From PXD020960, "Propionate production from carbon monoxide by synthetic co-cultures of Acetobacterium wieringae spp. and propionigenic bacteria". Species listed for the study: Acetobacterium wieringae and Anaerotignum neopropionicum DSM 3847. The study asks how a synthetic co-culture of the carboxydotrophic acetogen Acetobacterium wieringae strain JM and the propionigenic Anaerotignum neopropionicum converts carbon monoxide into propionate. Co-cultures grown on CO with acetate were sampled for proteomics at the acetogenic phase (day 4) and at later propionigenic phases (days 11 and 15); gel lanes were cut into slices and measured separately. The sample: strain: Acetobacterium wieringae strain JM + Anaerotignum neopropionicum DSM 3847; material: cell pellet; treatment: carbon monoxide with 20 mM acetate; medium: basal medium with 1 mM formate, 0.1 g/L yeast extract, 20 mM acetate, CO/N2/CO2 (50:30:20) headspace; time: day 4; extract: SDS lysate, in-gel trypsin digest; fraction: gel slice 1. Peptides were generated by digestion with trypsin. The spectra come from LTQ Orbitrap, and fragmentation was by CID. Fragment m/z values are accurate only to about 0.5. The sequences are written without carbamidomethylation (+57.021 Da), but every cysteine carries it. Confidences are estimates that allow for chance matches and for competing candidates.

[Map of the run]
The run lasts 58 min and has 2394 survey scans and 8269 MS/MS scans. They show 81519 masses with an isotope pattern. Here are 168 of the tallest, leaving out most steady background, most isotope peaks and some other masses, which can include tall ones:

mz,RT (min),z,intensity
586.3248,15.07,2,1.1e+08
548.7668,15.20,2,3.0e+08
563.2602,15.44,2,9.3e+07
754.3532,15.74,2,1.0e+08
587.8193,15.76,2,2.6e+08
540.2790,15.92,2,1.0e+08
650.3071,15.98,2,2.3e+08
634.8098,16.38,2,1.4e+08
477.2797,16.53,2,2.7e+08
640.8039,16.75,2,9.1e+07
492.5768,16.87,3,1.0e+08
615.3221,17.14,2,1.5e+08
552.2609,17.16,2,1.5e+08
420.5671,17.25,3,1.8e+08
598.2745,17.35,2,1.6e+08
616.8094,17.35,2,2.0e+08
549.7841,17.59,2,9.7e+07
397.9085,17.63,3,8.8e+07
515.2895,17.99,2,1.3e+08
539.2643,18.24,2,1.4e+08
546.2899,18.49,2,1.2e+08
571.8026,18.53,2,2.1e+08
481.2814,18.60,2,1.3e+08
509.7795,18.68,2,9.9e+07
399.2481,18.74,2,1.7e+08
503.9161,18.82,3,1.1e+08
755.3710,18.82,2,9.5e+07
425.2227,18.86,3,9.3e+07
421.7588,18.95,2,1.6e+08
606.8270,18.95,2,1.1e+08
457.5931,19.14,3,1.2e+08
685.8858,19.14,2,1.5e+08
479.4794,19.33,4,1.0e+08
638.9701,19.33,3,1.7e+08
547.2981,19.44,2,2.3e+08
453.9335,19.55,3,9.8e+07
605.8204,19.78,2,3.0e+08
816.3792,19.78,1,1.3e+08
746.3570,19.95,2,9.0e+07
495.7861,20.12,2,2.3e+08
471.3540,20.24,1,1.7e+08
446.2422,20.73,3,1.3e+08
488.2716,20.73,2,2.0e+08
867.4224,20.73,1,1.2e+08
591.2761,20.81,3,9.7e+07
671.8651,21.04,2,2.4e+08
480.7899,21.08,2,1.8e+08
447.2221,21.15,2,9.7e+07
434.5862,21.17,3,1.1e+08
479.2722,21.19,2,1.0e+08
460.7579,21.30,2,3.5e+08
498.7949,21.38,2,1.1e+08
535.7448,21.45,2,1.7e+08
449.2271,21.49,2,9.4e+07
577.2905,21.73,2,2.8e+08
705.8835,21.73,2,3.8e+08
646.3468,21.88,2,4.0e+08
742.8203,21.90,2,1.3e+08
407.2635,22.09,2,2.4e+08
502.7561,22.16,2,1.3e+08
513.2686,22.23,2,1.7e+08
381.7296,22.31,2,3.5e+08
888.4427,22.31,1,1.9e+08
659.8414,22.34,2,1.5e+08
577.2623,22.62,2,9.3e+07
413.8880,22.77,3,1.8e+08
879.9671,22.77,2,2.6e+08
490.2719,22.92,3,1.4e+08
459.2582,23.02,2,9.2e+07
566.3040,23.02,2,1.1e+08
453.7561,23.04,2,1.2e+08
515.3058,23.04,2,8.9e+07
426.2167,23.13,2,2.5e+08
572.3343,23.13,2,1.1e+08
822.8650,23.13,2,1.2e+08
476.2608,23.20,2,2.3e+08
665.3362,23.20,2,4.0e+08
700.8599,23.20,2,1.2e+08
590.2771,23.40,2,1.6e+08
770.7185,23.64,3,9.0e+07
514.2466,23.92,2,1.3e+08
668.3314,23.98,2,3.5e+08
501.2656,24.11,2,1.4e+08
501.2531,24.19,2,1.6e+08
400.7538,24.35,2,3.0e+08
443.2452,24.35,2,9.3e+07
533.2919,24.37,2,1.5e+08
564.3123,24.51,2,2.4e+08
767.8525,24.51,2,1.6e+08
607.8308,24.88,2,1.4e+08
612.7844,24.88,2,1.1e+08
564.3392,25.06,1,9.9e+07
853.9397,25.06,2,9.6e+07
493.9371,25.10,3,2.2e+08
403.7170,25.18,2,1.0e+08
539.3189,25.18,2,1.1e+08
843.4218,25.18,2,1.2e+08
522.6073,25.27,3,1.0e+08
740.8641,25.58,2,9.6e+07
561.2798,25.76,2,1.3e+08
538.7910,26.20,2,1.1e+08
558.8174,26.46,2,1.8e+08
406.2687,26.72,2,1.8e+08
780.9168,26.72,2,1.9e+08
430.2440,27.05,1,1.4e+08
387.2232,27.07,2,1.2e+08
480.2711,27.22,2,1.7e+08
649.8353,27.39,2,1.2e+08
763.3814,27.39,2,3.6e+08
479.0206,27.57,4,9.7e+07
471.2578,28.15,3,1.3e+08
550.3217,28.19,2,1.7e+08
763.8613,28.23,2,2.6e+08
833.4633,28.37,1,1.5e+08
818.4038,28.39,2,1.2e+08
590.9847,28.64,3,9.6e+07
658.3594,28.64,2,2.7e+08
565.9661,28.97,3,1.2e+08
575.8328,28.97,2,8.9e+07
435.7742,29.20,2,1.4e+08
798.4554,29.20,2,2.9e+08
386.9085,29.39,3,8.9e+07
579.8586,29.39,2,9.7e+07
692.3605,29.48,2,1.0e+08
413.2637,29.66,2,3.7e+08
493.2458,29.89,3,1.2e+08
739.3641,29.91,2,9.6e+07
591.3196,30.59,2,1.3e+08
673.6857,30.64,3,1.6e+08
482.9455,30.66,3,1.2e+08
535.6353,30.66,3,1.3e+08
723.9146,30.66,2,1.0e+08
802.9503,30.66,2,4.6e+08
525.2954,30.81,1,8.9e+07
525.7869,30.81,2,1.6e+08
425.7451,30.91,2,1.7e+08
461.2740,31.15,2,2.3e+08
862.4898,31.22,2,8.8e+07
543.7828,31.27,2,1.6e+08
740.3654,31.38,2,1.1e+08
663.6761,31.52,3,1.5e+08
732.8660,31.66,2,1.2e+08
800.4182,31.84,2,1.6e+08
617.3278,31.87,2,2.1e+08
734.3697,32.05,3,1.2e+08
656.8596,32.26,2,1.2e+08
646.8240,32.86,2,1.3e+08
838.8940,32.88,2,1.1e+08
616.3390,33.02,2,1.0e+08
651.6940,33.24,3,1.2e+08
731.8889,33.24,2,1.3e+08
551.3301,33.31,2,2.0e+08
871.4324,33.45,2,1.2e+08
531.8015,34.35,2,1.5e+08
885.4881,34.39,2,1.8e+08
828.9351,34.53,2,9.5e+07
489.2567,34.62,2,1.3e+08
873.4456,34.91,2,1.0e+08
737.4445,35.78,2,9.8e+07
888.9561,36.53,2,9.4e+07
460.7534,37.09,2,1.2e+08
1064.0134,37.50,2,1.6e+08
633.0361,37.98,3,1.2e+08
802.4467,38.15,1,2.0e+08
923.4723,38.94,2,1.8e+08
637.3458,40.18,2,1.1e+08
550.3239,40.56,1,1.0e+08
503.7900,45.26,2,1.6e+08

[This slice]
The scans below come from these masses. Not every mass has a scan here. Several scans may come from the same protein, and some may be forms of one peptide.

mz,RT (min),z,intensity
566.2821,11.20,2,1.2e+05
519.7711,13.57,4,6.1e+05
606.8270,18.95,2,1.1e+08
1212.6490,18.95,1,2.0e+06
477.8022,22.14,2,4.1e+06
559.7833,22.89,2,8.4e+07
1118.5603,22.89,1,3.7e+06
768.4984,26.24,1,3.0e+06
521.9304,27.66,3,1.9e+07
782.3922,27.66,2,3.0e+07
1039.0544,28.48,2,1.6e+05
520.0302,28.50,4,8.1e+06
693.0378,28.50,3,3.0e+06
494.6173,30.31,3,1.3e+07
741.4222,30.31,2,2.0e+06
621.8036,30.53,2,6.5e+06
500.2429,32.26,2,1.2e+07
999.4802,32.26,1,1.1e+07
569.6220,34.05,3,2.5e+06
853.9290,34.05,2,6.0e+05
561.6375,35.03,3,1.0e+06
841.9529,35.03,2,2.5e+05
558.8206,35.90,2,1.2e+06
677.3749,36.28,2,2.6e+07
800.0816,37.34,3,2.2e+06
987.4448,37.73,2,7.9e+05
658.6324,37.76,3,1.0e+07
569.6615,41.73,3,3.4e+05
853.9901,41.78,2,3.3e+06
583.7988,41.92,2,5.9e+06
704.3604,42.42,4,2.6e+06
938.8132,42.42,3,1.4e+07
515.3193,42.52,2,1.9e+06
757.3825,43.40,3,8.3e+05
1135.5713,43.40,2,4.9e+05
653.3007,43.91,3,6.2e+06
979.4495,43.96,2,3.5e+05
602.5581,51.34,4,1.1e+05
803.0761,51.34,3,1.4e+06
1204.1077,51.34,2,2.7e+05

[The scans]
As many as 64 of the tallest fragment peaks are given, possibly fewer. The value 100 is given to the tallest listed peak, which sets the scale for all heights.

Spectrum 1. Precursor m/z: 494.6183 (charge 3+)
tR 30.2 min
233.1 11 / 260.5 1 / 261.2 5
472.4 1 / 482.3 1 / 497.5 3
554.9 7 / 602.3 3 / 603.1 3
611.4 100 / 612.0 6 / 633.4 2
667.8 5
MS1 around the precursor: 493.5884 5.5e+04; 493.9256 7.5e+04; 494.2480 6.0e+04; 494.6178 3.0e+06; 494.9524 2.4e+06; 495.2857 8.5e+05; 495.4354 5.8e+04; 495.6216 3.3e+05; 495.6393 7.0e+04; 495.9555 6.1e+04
Putative peptide: FILDNQSYLIKK
Reliability: good, 90%
Other candidates: none
Identified fragments:
233.1,a2
261.2,b2
497.5,y8^2+
554.9,y9^2+
602.3,y10-H2O^2+
611.4,y10^2+
667.8,y11^2+

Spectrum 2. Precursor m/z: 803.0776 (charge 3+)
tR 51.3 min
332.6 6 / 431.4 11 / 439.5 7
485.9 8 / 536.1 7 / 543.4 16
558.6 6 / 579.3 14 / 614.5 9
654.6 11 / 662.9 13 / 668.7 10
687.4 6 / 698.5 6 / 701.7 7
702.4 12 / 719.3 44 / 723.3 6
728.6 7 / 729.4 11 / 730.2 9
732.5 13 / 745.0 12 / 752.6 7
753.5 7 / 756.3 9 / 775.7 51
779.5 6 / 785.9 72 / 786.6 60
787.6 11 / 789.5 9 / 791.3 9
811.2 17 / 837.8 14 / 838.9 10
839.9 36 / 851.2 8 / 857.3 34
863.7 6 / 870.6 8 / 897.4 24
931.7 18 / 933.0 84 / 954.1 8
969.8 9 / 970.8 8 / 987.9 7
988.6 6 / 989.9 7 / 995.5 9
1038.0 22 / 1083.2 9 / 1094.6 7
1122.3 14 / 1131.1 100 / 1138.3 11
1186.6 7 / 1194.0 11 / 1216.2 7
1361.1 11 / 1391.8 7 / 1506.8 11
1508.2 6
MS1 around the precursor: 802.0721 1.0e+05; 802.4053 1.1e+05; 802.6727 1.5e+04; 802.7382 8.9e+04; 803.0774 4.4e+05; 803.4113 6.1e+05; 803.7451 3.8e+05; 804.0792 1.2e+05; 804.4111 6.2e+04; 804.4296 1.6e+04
Putative peptide: M(ox)ADTIENYLKEIIAGDAPEAVK
Reliability: firm, 99%
Other candidates: none
Identified fragments:
485.9,y10^2+
543.4,y5
614.5,y6
662.9,b11^2+
719.3,b12^2+
729.4,y7
775.7,b13^2+
786.6,y8
787.6,y8 13C
791.3,b7
839.9,b15^2+
857.3,y9
897.4,b16^2+
933.0,b17^2+
1131.1,b21^2+ or y21^2+

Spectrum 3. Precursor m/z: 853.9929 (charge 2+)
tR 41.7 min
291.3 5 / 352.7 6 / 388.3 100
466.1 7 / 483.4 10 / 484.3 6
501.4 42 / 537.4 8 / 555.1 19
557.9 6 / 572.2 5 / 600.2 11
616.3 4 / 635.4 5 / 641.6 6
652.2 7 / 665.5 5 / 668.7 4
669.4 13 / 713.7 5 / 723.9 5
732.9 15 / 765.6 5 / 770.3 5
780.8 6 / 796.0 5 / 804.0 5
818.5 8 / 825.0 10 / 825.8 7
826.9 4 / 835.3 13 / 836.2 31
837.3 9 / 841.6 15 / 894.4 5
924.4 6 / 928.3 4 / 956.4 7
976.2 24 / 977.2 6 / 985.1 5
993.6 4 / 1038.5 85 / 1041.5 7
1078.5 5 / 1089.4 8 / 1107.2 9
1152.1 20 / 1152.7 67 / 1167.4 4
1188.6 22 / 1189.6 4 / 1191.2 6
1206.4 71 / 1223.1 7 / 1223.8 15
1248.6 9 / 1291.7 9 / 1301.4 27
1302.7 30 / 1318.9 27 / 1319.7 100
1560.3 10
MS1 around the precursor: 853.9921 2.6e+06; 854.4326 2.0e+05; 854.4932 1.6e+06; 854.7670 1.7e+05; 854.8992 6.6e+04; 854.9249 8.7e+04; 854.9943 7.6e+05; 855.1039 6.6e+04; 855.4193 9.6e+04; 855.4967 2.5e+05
Putative peptide: ELQLANPDLLVIPGSK
Reliability: firm, 99%
Other candidates: none
Identified fragments:
291.3,y3
388.3,y4
466.1,b4-H2O
501.4,y5
555.1,b5
600.2,y6
652.2,b6-NH3
668.7,y13^2+
669.4,b6
732.9,y14^2+
924.4,y9-NH3
1038.5,y10
1089.4,b10-H2O
1152.7,y11
1188.6,b11-H2O
1206.4,b11
1223.8,y12
1291.7,a12
1302.7,b12-NH3
1319.7,b12

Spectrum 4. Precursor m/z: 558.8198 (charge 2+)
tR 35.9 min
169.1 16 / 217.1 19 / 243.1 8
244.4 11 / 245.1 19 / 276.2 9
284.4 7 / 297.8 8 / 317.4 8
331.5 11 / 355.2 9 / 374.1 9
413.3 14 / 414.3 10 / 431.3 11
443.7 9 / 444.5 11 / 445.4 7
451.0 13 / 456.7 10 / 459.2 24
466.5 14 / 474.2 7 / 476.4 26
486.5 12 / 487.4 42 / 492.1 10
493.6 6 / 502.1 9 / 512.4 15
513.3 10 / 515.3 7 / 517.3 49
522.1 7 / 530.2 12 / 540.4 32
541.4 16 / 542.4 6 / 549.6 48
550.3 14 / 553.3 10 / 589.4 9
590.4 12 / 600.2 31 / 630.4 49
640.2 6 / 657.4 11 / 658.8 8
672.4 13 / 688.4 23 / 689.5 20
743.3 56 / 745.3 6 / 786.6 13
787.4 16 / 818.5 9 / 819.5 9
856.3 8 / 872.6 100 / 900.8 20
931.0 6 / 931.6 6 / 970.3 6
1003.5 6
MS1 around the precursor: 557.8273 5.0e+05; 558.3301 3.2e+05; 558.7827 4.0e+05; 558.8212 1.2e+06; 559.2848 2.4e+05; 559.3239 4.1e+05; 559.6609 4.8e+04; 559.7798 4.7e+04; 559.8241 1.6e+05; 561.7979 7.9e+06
Putative peptide: IMEIIGEIAK
Reliability: firm, 99%
Other candidates: none
Identified fragments:
217.1,a2
245.1,b2
331.5,y3
374.1,b3
459.2,a4
487.4,b4
517.3,y5
549.6,prec-H2O^2+
600.2,b5
630.4,y6
657.4,b6
743.3,y7
872.6,y8
1003.5,y9

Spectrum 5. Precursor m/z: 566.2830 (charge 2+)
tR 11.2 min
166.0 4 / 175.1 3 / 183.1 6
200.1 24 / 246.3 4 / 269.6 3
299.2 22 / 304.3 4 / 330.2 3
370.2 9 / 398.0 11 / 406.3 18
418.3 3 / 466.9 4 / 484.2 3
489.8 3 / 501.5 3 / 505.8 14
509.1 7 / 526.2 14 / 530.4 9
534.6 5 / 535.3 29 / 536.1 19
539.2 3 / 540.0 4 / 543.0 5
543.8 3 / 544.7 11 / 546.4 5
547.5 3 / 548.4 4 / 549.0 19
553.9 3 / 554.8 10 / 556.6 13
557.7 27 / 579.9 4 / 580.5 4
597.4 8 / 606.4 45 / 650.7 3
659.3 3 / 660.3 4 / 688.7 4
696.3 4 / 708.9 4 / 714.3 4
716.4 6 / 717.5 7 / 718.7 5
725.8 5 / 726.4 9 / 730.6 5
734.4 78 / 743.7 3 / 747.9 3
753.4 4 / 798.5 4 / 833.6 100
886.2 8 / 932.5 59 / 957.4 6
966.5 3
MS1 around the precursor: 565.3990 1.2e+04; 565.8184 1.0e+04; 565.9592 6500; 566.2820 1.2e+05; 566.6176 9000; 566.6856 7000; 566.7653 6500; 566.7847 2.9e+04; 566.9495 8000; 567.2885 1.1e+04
Putative peptide: AQVVQAECAR
Reliability: firm, 99%
Other candidates: none
Identified fragments:
175.1,y1
183.1,b2-NH3
200.1,b2
246.3,y2
299.2,b3
370.2,a4
398.0,b4
406.3,y3
526.2,b5
535.3,y4
557.7,prec-H2O^2+
580.5,b6-NH3
597.4,b6
606.4,y5
716.4,y6-H2O
726.4,b7
734.4,y6
833.6,y7
886.2,b8
932.5,y8
957.4,b9

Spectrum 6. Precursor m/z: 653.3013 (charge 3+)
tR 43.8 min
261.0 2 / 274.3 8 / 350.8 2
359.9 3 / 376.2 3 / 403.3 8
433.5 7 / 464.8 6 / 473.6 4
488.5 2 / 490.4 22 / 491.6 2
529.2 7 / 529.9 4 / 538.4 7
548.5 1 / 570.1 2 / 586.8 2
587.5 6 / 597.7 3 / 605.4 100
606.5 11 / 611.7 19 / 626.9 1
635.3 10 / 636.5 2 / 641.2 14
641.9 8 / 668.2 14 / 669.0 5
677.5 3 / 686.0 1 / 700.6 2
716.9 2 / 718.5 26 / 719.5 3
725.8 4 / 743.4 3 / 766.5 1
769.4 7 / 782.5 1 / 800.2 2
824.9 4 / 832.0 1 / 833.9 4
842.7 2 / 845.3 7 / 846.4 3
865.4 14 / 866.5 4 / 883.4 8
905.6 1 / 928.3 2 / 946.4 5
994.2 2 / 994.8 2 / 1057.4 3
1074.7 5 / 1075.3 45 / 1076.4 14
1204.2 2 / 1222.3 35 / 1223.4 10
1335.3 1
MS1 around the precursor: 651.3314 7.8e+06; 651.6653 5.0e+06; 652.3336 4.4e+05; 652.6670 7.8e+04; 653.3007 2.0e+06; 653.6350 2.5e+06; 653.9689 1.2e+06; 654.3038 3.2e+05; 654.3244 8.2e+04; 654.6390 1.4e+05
Putative peptide: EPDMDKFTEFLDSEVR
Reliability: firm, 99%
Other candidates: none
Identified fragments:
274.3,y2
359.9,y6^2+
403.3,y3
433.5,y7^2+
490.4,y4
538.4,b9-H2O^2+
587.5,y5-H2O
605.4,y5
606.5,y5 13C
718.5,y6
719.5,y6 13C
769.4,b13-H2O^2+
865.4,y7

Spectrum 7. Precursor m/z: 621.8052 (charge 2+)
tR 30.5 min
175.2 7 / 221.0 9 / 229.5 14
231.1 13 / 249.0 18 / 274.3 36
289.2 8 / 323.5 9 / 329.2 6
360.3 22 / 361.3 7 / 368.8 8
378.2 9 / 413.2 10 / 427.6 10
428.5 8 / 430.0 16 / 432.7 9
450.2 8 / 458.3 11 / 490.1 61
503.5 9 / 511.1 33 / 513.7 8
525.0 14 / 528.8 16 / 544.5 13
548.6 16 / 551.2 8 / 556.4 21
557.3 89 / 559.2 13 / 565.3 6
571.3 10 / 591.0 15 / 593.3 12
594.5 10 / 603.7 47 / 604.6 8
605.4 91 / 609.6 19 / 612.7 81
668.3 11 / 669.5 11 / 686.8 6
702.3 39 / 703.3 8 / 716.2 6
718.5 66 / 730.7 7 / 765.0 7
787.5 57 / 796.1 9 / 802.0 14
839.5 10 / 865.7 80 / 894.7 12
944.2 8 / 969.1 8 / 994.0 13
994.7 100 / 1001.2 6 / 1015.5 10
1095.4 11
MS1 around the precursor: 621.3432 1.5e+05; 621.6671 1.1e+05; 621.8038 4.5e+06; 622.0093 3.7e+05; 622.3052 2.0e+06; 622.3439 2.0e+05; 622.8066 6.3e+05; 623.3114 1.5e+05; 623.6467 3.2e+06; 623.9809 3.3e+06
Compared with scan 6, this peptide measures about 715.29 Da lighter. Shared peaks include scan 6's y2, y4, y5, y6 and y7.
Putative peptide: FTEFLDSEVR
Reliability: firm, 99%
Other candidates: none
Identified fragments:
175.2,y1
231.1,b2-H2O
249.0,b2
274.3,y2
360.3,b3-H2O
361.3,b3-H2O 13C
378.2,b3
490.1,y4
548.6,y9^2+
605.4,y5
612.7,prec-H2O^2+
718.5,y6
865.7,y7
994.7,y8

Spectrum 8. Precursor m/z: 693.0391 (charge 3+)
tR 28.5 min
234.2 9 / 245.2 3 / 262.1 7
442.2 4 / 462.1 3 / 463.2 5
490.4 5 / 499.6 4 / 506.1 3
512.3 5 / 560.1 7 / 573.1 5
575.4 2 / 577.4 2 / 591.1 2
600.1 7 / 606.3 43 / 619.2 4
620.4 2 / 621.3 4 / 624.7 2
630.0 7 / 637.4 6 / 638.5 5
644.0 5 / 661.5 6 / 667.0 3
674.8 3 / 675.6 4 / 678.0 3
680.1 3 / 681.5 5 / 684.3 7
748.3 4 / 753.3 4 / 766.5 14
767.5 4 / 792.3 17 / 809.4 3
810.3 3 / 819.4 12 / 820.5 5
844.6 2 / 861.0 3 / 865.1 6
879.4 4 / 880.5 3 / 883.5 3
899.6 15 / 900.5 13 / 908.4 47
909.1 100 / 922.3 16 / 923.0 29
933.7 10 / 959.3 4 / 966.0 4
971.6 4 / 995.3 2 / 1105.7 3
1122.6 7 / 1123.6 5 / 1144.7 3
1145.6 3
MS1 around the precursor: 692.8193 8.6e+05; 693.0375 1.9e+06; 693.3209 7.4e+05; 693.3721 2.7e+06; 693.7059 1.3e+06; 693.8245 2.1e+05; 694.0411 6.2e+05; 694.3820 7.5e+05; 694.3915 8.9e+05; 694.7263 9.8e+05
Putative peptide: FNPTLKEEGKNPFILDSK
Reliability: firm, 99%
Other candidates: none
Identified fragments:
234.2,y2
262.1,b2
442.2,b4-H2O
462.1,y4
575.4,y5
606.3,y16^3+
630.0,b11^2+
684.3,b6-NH3
809.4,y14^2+
819.4,y7
820.5,y7 13C
865.1,b15^2+
899.6,y16-H2O^2+
908.4,y16^2+
922.3,b16^2+
933.7,y8

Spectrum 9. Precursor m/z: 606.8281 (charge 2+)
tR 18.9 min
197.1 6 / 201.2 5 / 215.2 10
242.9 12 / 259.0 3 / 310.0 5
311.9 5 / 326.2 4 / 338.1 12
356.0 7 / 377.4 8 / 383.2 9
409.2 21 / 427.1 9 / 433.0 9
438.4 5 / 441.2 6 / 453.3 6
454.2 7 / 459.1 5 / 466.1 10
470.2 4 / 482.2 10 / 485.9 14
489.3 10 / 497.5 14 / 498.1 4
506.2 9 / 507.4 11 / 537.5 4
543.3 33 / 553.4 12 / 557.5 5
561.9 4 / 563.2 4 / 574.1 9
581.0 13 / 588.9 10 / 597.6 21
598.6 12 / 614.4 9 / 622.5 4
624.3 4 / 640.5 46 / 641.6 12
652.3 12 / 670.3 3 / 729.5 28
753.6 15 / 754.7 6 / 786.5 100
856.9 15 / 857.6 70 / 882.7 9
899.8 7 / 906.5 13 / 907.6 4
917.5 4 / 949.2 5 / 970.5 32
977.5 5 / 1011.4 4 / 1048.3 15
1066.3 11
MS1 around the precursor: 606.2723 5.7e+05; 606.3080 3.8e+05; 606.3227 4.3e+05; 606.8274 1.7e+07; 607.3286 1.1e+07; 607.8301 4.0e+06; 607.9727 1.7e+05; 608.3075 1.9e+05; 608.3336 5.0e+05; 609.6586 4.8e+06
Compared with scan 2, the neutral mass is about 1194.57 Da lighter. The peaks in common include scan 2's y5, y6, y7, y8, y9 and y10^2+.
Putative peptide: EIIAGDAPEAVK
Reliability: firm, 99%
Other candidates: none
Identified fragments:
215.2,a2
338.1,b3-H2O
409.2,b4-H2O
427.1,b4
466.1,b5-H2O
485.9,y10^2+
543.3,y5
614.4,y6
652.3,b7-H2O
670.3,b7
729.5,y7
786.5,y8
857.6,y9
970.5,y10

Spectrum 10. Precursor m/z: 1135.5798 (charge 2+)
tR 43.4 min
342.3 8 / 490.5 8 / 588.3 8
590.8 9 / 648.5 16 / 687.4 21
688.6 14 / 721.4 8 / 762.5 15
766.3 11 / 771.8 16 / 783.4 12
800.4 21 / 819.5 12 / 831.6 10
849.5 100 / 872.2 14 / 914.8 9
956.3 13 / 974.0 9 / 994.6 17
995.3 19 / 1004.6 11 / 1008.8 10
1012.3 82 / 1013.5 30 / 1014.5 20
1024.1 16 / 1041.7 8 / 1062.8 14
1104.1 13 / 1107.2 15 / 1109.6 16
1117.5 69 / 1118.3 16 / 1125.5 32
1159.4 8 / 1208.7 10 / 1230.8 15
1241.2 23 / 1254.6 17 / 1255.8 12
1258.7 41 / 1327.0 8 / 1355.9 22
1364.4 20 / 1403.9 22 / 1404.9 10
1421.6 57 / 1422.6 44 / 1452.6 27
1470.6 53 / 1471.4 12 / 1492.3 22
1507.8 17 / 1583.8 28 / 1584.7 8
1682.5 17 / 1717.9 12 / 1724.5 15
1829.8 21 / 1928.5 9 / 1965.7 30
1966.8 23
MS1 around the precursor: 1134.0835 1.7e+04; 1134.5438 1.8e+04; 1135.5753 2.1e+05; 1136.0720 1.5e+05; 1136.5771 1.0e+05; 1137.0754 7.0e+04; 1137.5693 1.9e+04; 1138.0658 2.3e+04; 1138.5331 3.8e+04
Putative peptide: NINVFVLDTEIYSNTGGQASK
Reliability: good, 90%
Other candidates: none
Identified fragments:
342.3,b3
588.3,b5
648.5,y7
687.4,b6
762.5,y8
783.4,b7-NH3
800.4,b7
849.5,y9
995.3,y10-NH3
1012.3,y10
1013.5,y10 13C
1125.5,y11
1254.6,y12
1258.7,b11
1421.6,b12
1422.6,b12 13C
1452.6,y14-H2O
1470.6,y14
1471.4,y14 13C
1583.8,y15
1584.7,y15 13C
1829.8,y17
1965.7,b18
1966.8,b18 13C

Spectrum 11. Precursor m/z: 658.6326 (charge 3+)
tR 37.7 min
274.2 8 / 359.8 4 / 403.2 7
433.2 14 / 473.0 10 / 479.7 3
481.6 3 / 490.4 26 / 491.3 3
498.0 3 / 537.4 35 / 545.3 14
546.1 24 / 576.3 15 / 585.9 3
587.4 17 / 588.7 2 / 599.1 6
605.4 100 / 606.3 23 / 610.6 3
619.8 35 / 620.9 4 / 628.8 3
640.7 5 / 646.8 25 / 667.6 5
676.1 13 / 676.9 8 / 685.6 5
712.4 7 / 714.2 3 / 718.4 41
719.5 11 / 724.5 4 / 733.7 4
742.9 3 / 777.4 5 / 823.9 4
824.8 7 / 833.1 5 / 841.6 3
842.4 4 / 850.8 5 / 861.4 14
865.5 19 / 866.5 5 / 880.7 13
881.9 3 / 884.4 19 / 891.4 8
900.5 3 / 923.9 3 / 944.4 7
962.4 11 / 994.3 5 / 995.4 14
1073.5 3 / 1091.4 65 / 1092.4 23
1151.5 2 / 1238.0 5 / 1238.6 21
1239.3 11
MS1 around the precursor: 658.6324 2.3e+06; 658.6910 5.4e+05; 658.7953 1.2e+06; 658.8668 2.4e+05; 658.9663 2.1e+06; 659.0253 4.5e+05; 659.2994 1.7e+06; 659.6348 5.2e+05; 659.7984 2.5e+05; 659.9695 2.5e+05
Relative to scan 6, this peptide measures about 15.99 Da heavier. Recurring here: scan 6's y2, y4, y5, y6, y6^2+, y7 and y7^2+.
Putative peptide: EPDM(ox)DKFTEFLDSEVR
Reliability: firm, 99%
Other candidates: none
Identified fragments:
274.2,y2
359.8,y6^2+
433.2,y7^2+
490.4,y4
491.3,y4 13C
498.0,y8^2+
545.3,y13^3+
576.3,a5
587.4,y5-H2O
605.4,y5
606.3,y5 13C
619.8,b10-H2O^2+
628.8,b10^2+
685.6,b11^2+
718.4,y6
719.5,y6 13C
742.9,b12^2+
861.4,b7-H2O
865.5,y7
866.5,y7 13C
900.5,b15^2+
962.4,b8-H2O
1238.6,b10-H2O

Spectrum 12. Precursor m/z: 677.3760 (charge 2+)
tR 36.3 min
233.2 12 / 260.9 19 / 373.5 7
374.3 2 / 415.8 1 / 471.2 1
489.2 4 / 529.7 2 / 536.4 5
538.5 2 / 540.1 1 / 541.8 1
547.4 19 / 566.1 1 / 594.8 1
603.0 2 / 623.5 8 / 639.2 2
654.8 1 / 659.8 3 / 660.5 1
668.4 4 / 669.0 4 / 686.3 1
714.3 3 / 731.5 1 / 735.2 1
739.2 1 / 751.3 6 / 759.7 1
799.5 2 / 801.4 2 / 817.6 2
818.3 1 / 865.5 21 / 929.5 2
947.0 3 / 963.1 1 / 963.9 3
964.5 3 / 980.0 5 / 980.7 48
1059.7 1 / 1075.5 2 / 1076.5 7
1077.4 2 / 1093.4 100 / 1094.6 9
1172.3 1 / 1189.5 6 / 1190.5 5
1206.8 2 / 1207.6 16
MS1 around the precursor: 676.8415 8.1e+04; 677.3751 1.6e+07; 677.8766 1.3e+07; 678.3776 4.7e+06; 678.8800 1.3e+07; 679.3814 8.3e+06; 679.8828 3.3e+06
Putative peptide: FILDNQSYLIK
Reliability: firm, 99%
Other candidates: none
Identified fragments:
233.2,a2
260.9,b2
373.5,y3
489.2,b4
536.4,y4
547.4,y9^2+
623.5,y5
668.4,prec-H2O^2+
714.3,b6-NH3
751.3,y6
801.4,b7-NH3
865.5,y7
964.5,b8-NH3
980.7,y8
1093.4,y9
1206.8,y10
1207.6,b10

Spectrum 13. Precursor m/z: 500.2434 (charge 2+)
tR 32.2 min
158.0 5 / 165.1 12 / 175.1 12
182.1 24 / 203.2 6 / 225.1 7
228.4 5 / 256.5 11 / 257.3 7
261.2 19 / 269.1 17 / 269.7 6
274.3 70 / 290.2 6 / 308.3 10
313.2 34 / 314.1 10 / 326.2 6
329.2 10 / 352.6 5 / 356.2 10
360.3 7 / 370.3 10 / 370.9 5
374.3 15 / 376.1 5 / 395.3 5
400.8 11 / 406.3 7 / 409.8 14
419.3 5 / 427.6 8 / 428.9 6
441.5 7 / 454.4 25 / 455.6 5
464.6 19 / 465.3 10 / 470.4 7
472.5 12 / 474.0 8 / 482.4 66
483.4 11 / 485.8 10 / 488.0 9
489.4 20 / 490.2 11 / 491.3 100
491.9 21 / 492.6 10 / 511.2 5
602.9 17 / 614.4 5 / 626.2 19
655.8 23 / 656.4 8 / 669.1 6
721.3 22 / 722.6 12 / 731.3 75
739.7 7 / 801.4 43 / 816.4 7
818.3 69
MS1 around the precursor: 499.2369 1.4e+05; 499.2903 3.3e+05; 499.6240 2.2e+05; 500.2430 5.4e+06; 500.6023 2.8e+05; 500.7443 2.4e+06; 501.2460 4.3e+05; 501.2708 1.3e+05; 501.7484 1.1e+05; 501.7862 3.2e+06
Against scan 12, the neutral mass is about 354.27 Da lighter. Shared peaks include that scan's b2 and b4. Moved by the same mass: scan 12's y4 to 182.1 (y1 here), y5 to 269.1 (y2 here), y7 to 511.2 (y4 here), y8 to 626.2 (y5 here).
Putative peptide: FILDNQSY
Reliability: firm, 99%
Other candidates: none
Identified fragments:
182.1,y1
261.2,b2
269.1,y2
356.2,b3-H2O
374.3,b3
489.4,b4
491.3,prec-H2O^2+
511.2,y4
626.2,y5
731.3,b6
818.3,b7

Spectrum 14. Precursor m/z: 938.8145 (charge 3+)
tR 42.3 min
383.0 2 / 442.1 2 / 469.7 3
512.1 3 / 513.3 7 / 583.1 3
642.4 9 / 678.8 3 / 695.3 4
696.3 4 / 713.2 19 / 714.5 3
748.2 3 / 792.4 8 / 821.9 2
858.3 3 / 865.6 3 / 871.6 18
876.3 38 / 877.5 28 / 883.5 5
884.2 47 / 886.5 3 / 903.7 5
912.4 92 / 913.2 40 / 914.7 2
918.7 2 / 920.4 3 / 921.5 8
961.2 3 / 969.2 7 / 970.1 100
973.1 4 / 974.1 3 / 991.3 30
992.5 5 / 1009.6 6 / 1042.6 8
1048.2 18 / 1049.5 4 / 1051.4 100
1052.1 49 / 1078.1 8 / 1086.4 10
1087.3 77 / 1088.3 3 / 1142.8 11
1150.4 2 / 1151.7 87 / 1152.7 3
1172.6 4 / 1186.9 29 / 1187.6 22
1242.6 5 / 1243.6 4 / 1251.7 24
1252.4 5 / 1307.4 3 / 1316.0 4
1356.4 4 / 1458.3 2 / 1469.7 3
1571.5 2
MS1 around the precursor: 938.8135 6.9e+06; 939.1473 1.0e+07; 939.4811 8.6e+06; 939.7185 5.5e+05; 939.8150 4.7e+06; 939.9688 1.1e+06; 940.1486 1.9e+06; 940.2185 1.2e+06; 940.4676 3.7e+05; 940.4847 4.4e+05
Putative peptide: ALQEAEAYDGPSLIIAYAPCINHGIK
Reliability: firm, 99%
Other candidates: none
Identified fragments:
442.1,b4
469.7,y8^2+
513.3,b5
678.8,y12^2+
713.2,b7
821.9,b16^2+
858.3,b8-H2O
876.3,b8
877.5,y24^3+
884.2,y16^2+
912.4,y17^2+
920.4,y8-H2O
921.5,y8-NH3
970.1,y18^2+
991.3,b9
1009.6,y9
1042.6,y19-H2O^2+
1048.2,b10
1051.4,y19^2+
1087.3,y20^2+
1142.8,y21-H2O^2+
1151.7,y21^2+
1186.9,y22^2+
1242.6,y23-H2O^2+
1251.7,y23^2+
1469.7,y13

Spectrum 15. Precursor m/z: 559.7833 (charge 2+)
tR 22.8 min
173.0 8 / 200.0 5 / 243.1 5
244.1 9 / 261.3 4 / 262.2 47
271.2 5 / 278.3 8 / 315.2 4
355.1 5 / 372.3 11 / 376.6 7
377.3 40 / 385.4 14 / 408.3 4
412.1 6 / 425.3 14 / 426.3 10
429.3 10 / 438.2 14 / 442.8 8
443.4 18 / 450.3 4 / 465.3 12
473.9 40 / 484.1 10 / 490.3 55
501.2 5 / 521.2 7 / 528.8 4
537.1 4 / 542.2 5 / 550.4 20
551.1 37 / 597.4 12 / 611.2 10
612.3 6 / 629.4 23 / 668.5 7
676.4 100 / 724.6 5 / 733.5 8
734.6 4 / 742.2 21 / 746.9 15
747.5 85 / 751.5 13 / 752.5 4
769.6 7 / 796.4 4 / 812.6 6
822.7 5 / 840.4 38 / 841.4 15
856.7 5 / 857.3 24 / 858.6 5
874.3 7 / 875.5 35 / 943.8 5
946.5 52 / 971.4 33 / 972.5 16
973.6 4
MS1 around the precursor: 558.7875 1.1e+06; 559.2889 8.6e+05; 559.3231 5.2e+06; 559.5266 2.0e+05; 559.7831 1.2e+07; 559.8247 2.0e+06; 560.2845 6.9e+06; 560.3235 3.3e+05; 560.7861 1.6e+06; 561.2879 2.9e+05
Putative peptide: TAAQAWIDSR
Reliability: firm, 99%
Other candidates: none
Identified fragments:
244.1,b3
262.2,y2
355.1,b4-NH3
372.3,b4
377.3,y3
425.3,b5-H2O
438.2,y7^2+
443.4,b5
473.9,y8^2+
490.3,y4
551.1,prec-H2O^2+
629.4,b6
676.4,y5
724.6,b7-H2O
742.2,b7
747.5,y6
840.4,b8-NH3
841.4,b8-NH3 13C
857.3,b8
875.5,y7
946.5,y8

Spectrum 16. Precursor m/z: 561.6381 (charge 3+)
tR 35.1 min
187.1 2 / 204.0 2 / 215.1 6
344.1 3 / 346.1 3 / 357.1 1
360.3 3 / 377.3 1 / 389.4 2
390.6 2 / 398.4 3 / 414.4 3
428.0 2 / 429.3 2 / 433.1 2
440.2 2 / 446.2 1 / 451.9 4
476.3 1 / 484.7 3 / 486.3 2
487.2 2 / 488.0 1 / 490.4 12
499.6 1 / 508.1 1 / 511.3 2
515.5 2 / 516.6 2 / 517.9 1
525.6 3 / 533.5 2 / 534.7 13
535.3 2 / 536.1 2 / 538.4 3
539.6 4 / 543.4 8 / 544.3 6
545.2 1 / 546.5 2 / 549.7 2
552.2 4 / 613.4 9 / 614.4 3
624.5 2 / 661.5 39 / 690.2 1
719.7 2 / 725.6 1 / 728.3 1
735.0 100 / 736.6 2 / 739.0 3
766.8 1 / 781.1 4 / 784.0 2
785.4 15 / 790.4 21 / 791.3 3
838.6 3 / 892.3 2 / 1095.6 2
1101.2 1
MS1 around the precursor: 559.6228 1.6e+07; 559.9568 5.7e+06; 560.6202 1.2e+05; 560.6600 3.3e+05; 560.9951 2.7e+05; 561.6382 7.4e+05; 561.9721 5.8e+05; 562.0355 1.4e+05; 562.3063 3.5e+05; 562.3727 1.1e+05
Putative peptide: LTFPEVSATLYDKAK
Reliability: firm, 99%
Other candidates: none
Identified fragments:
187.1,a2
215.1,b2
346.1,y3
490.4,y13^3+ or y9-NH3^2+
661.5,y12^2+
735.0,y13^2+
785.4,y14^2+
838.6,y7

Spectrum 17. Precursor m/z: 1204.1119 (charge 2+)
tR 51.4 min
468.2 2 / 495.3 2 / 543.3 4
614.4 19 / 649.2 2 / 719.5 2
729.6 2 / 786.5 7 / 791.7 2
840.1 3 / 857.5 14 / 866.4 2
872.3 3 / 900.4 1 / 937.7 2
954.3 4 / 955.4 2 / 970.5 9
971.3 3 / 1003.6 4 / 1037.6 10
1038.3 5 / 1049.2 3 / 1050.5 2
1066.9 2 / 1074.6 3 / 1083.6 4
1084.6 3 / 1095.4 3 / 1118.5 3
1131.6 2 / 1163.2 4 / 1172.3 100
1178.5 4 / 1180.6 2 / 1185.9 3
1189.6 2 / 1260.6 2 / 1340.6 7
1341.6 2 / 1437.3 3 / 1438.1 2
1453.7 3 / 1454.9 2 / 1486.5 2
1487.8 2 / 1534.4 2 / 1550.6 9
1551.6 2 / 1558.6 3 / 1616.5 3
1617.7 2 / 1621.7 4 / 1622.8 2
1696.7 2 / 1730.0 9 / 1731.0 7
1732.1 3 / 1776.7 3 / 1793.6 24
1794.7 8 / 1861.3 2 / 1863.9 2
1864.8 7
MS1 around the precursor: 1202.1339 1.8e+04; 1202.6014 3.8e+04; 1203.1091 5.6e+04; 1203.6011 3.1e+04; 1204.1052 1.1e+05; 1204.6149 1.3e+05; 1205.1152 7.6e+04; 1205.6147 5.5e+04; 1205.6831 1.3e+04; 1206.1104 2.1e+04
Same neutral mass as scan 2, at another charge and at about the same time. The peaks in common include scan 2's y5, y6, y8 and y9.
Putative peptide: M(ox)ADTIENYLKEIIAGDAPEAVK
Reliability: firm, 99%
Other candidates: none
Identified fragments:
543.3,y5
614.4,y6
786.5,y8
857.5,y9
954.3,b8
955.4,b8 13C
970.5,y10
1037.6,y19^2+
1049.2,b9-H2O
1083.6,y11
1084.6,y11 13C
1178.5,b10-NH3
1340.6,y13
1341.6,y13 13C
1453.7,y14
1550.6,b13
1551.6,b13 13C
1621.7,b14
1622.8,b14 13C
1776.7,b16-NH3
1793.6,b16
1794.7,b16 13C
1864.8,b17

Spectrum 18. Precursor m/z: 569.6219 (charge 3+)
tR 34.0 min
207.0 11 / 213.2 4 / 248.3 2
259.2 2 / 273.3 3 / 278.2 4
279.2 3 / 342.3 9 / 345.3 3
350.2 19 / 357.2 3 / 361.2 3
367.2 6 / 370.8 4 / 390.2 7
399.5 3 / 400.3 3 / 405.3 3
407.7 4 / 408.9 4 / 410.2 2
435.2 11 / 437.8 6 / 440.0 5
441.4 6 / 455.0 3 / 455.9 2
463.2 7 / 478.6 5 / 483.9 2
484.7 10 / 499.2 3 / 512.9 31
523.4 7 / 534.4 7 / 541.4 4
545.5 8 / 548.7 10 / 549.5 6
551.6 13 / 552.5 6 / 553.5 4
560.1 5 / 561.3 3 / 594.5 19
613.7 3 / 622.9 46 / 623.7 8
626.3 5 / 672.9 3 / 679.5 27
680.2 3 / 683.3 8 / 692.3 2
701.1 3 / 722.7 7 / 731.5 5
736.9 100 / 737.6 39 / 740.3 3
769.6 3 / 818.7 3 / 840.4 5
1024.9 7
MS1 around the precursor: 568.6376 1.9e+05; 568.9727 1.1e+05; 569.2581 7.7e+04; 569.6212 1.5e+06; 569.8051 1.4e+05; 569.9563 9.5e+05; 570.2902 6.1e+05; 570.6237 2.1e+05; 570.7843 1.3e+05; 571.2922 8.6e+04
Putative peptide: AYDIGYGGLDHVLASR
Reliability: firm, 99%
Other candidates: none
Identified fragments:
207.0,a2
350.2,b3
435.2,a4
463.2,b4
484.7,y9^2+
512.9,y10^2+
545.5,y5
594.5,y11^2+
622.9,y12^2+
679.5,y13^2+
683.3,b6
736.9,y14^2+
740.3,b7
818.7,y15^2+

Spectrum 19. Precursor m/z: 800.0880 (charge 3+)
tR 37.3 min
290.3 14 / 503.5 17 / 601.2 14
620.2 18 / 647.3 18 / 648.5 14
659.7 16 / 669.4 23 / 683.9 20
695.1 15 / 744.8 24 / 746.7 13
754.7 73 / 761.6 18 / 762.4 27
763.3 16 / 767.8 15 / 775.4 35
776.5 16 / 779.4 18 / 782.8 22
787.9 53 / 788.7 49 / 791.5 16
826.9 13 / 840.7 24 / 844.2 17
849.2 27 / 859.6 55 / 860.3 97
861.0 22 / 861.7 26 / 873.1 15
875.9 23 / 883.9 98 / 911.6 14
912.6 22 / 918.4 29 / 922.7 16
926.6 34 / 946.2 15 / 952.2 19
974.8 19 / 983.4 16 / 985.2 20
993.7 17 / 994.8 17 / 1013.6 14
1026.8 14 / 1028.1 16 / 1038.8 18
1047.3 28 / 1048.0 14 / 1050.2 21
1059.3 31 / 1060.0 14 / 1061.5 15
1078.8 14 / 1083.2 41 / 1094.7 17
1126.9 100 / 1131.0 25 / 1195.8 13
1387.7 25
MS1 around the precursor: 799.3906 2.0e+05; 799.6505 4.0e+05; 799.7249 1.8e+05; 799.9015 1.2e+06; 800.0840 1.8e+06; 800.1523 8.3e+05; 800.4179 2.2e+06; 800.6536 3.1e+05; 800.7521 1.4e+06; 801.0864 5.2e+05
Putative peptide: KNINVFVLDTEIYSNTGGQASK
Reliability: speculative, 35%
Other candidates: none
Identified fragments:
762.4,y8
763.3,y8 13C
775.4,b13^2+
875.9,b15^2+
911.6,b8-NH3
926.6,b16^2+
946.2,b17-H2O^2+
983.4,b18^2+
1048.0,b19^2+
1078.8,y20^2+
1083.2,b20^2+
1126.9,b21^2+

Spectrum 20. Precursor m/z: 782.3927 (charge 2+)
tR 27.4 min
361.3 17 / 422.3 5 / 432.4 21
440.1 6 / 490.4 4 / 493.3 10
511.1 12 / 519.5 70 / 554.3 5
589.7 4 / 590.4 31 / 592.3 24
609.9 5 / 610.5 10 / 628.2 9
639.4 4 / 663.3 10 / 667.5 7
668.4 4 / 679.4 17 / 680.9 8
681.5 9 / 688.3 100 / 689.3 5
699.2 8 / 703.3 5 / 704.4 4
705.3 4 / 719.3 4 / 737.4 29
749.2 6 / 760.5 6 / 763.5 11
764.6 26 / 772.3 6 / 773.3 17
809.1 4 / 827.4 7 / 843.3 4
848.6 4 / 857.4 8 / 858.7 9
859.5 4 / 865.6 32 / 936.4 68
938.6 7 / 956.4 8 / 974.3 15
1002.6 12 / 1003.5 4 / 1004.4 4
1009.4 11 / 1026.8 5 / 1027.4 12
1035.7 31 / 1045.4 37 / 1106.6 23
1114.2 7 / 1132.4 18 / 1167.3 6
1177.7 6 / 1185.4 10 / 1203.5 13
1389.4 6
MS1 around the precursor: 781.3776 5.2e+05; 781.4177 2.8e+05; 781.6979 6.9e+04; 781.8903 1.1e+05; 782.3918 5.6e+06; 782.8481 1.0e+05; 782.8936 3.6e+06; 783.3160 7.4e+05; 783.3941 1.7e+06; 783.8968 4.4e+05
Putative peptide: STPTAAVAQFASAGER
Reliability: firm, 99%
Other candidates: none
Identified fragments:
361.3,y3
432.4,y4
511.1,b6-H2O
519.5,y5
590.4,y6
610.5,b7-H2O
628.2,b7
679.4,y14-H2O^2+
681.5,b8-H2O
688.3,y14^2+
719.3,y7-H2O
737.4,y7
773.3,prec-H2O^2+
827.4,b9
848.6,y8-NH3
865.6,y8
936.4,y9
1035.7,y10
1045.4,b11
1106.6,y11
1177.7,y12
1203.5,b13

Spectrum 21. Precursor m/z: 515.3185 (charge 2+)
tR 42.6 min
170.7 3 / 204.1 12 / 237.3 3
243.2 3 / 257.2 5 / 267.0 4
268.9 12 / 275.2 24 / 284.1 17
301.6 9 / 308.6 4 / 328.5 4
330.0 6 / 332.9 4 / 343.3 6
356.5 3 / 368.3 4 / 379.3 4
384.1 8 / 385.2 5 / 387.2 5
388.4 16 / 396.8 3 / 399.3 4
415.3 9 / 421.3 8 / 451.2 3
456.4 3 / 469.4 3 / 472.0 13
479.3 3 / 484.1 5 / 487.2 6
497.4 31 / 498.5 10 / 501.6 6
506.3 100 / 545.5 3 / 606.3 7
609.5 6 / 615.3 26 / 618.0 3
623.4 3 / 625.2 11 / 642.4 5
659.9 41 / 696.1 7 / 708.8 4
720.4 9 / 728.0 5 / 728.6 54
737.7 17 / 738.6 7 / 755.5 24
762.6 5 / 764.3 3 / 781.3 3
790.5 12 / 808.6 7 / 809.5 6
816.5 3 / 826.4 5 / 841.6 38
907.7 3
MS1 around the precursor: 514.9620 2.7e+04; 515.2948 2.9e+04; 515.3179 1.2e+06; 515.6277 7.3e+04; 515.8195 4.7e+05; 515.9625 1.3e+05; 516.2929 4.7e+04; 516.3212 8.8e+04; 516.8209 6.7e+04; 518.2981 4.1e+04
Putative peptide: STLLNLLAGK
Reliability: firm, 99%
Other candidates: none
Identified fragments:
204.1,y2
257.2,y3-H2O
275.2,y3
284.1,b3-H2O
388.4,y4
415.3,b4
421.3,y8^2+
472.0,y9^2+
506.3,prec-H2O^2+
615.3,y6
642.4,b6
728.6,y7
755.5,b7
826.4,b8
841.6,y8

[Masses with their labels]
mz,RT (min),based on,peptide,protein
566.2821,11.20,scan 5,AQVVQAECAR,cobQ
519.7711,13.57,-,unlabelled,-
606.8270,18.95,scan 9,EIIAGDAPEAVK,nifJ
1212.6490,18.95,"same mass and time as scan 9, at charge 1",EIIAGDAPEAVK,nifJ
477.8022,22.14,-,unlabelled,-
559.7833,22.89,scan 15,TAAQAWIDSR,nifJ
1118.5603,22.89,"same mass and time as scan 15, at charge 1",TAAQAWIDSR,nifJ
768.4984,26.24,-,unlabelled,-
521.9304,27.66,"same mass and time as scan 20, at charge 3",STPTAAVAQFASAGER,nifJ
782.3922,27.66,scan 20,STPTAAVAQFASAGER,nifJ
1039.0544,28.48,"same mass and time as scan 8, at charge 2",FNPTLKEEGKNPFILDSK,nifJ
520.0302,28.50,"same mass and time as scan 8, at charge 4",FNPTLKEEGKNPFILDSK,nifJ
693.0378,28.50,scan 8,FNPTLKEEGKNPFILDSK,nifJ
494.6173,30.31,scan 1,FILDNQSYLIKK,nifJ
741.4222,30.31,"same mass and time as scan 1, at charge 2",FILDNQSYLIKK,nifJ
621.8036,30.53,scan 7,FTEFLDSEVR,nifJ
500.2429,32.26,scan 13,FILDNQSY,nifJ
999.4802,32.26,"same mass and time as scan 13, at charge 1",FILDNQSY,nifJ
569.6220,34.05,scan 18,AYDIGYGGLDHVLASR,nifJ
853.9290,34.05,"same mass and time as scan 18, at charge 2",AYDIGYGGLDHVLASR,nifJ
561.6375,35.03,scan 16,LTFPEVSATLYDKAK,nifJ
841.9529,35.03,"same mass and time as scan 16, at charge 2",LTFPEVSATLYDKAK,nifJ
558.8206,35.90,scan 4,IMEIIGEIAK,cobQ
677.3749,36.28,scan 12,FILDNQSYLIK,nifJ
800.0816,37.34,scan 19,KNINVFVLDTEIYSNTGGQASK (only a guess),"nifJ, if the peptide is right"
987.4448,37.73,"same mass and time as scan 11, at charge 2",EPDM(ox)DKFTEFLDSEVR,nifJ
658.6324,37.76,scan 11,EPDM(ox)DKFTEFLDSEVR,nifJ
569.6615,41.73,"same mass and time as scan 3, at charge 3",ELQLANPDLLVIPGSK,cobQ
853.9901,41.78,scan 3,ELQLANPDLLVIPGSK,cobQ
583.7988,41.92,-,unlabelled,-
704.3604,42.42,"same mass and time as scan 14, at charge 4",ALQEAEAYDGPSLIIAYAPCINHGIK,nifJ
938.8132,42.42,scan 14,ALQEAEAYDGPSLIIAYAPCINHGIK,nifJ
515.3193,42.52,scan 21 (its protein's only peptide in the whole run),STLLNLLAGK,yjjK (rests on one peptide)
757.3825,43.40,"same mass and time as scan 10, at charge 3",NINVFVLDTEIYSNTGGQASK,nifJ
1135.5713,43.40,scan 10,NINVFVLDTEIYSNTGGQASK,nifJ
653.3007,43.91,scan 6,EPDMDKFTEFLDSEVR,nifJ
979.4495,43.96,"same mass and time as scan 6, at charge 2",EPDMDKFTEFLDSEVR,nifJ
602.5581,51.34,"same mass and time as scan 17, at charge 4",M(ox)ADTIENYLKEIIAGDAPEAVK,nifJ
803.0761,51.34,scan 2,M(ox)ADTIENYLKEIIAGDAPEAVK,nifJ
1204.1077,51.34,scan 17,M(ox)ADTIENYLKEIIAGDAPEAVK,nifJ

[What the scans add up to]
- Scans 1, 2, 6, 7, 8, 9, 10, 11, 12, 13, 14, 15, 16, 17, 18 and 20: 14 peptides of Pyruvate:ferredoxin oxidoreductase (nifJ, A0A1F2PLS7). These scans cover residues 885-916, 948-959, 970-985, 987-1023, 1056-1081, 1105-1138 and 1144-1158 of its 1174 residues. Scan 19 may belong here too.
- Scans 3, 4 and 5: 3 peptides of Cobyric acid synthase (cobQ, A0A5D0WL46). These scans cover residues 58-67, 284-299 and 491-500 of its 500 residues.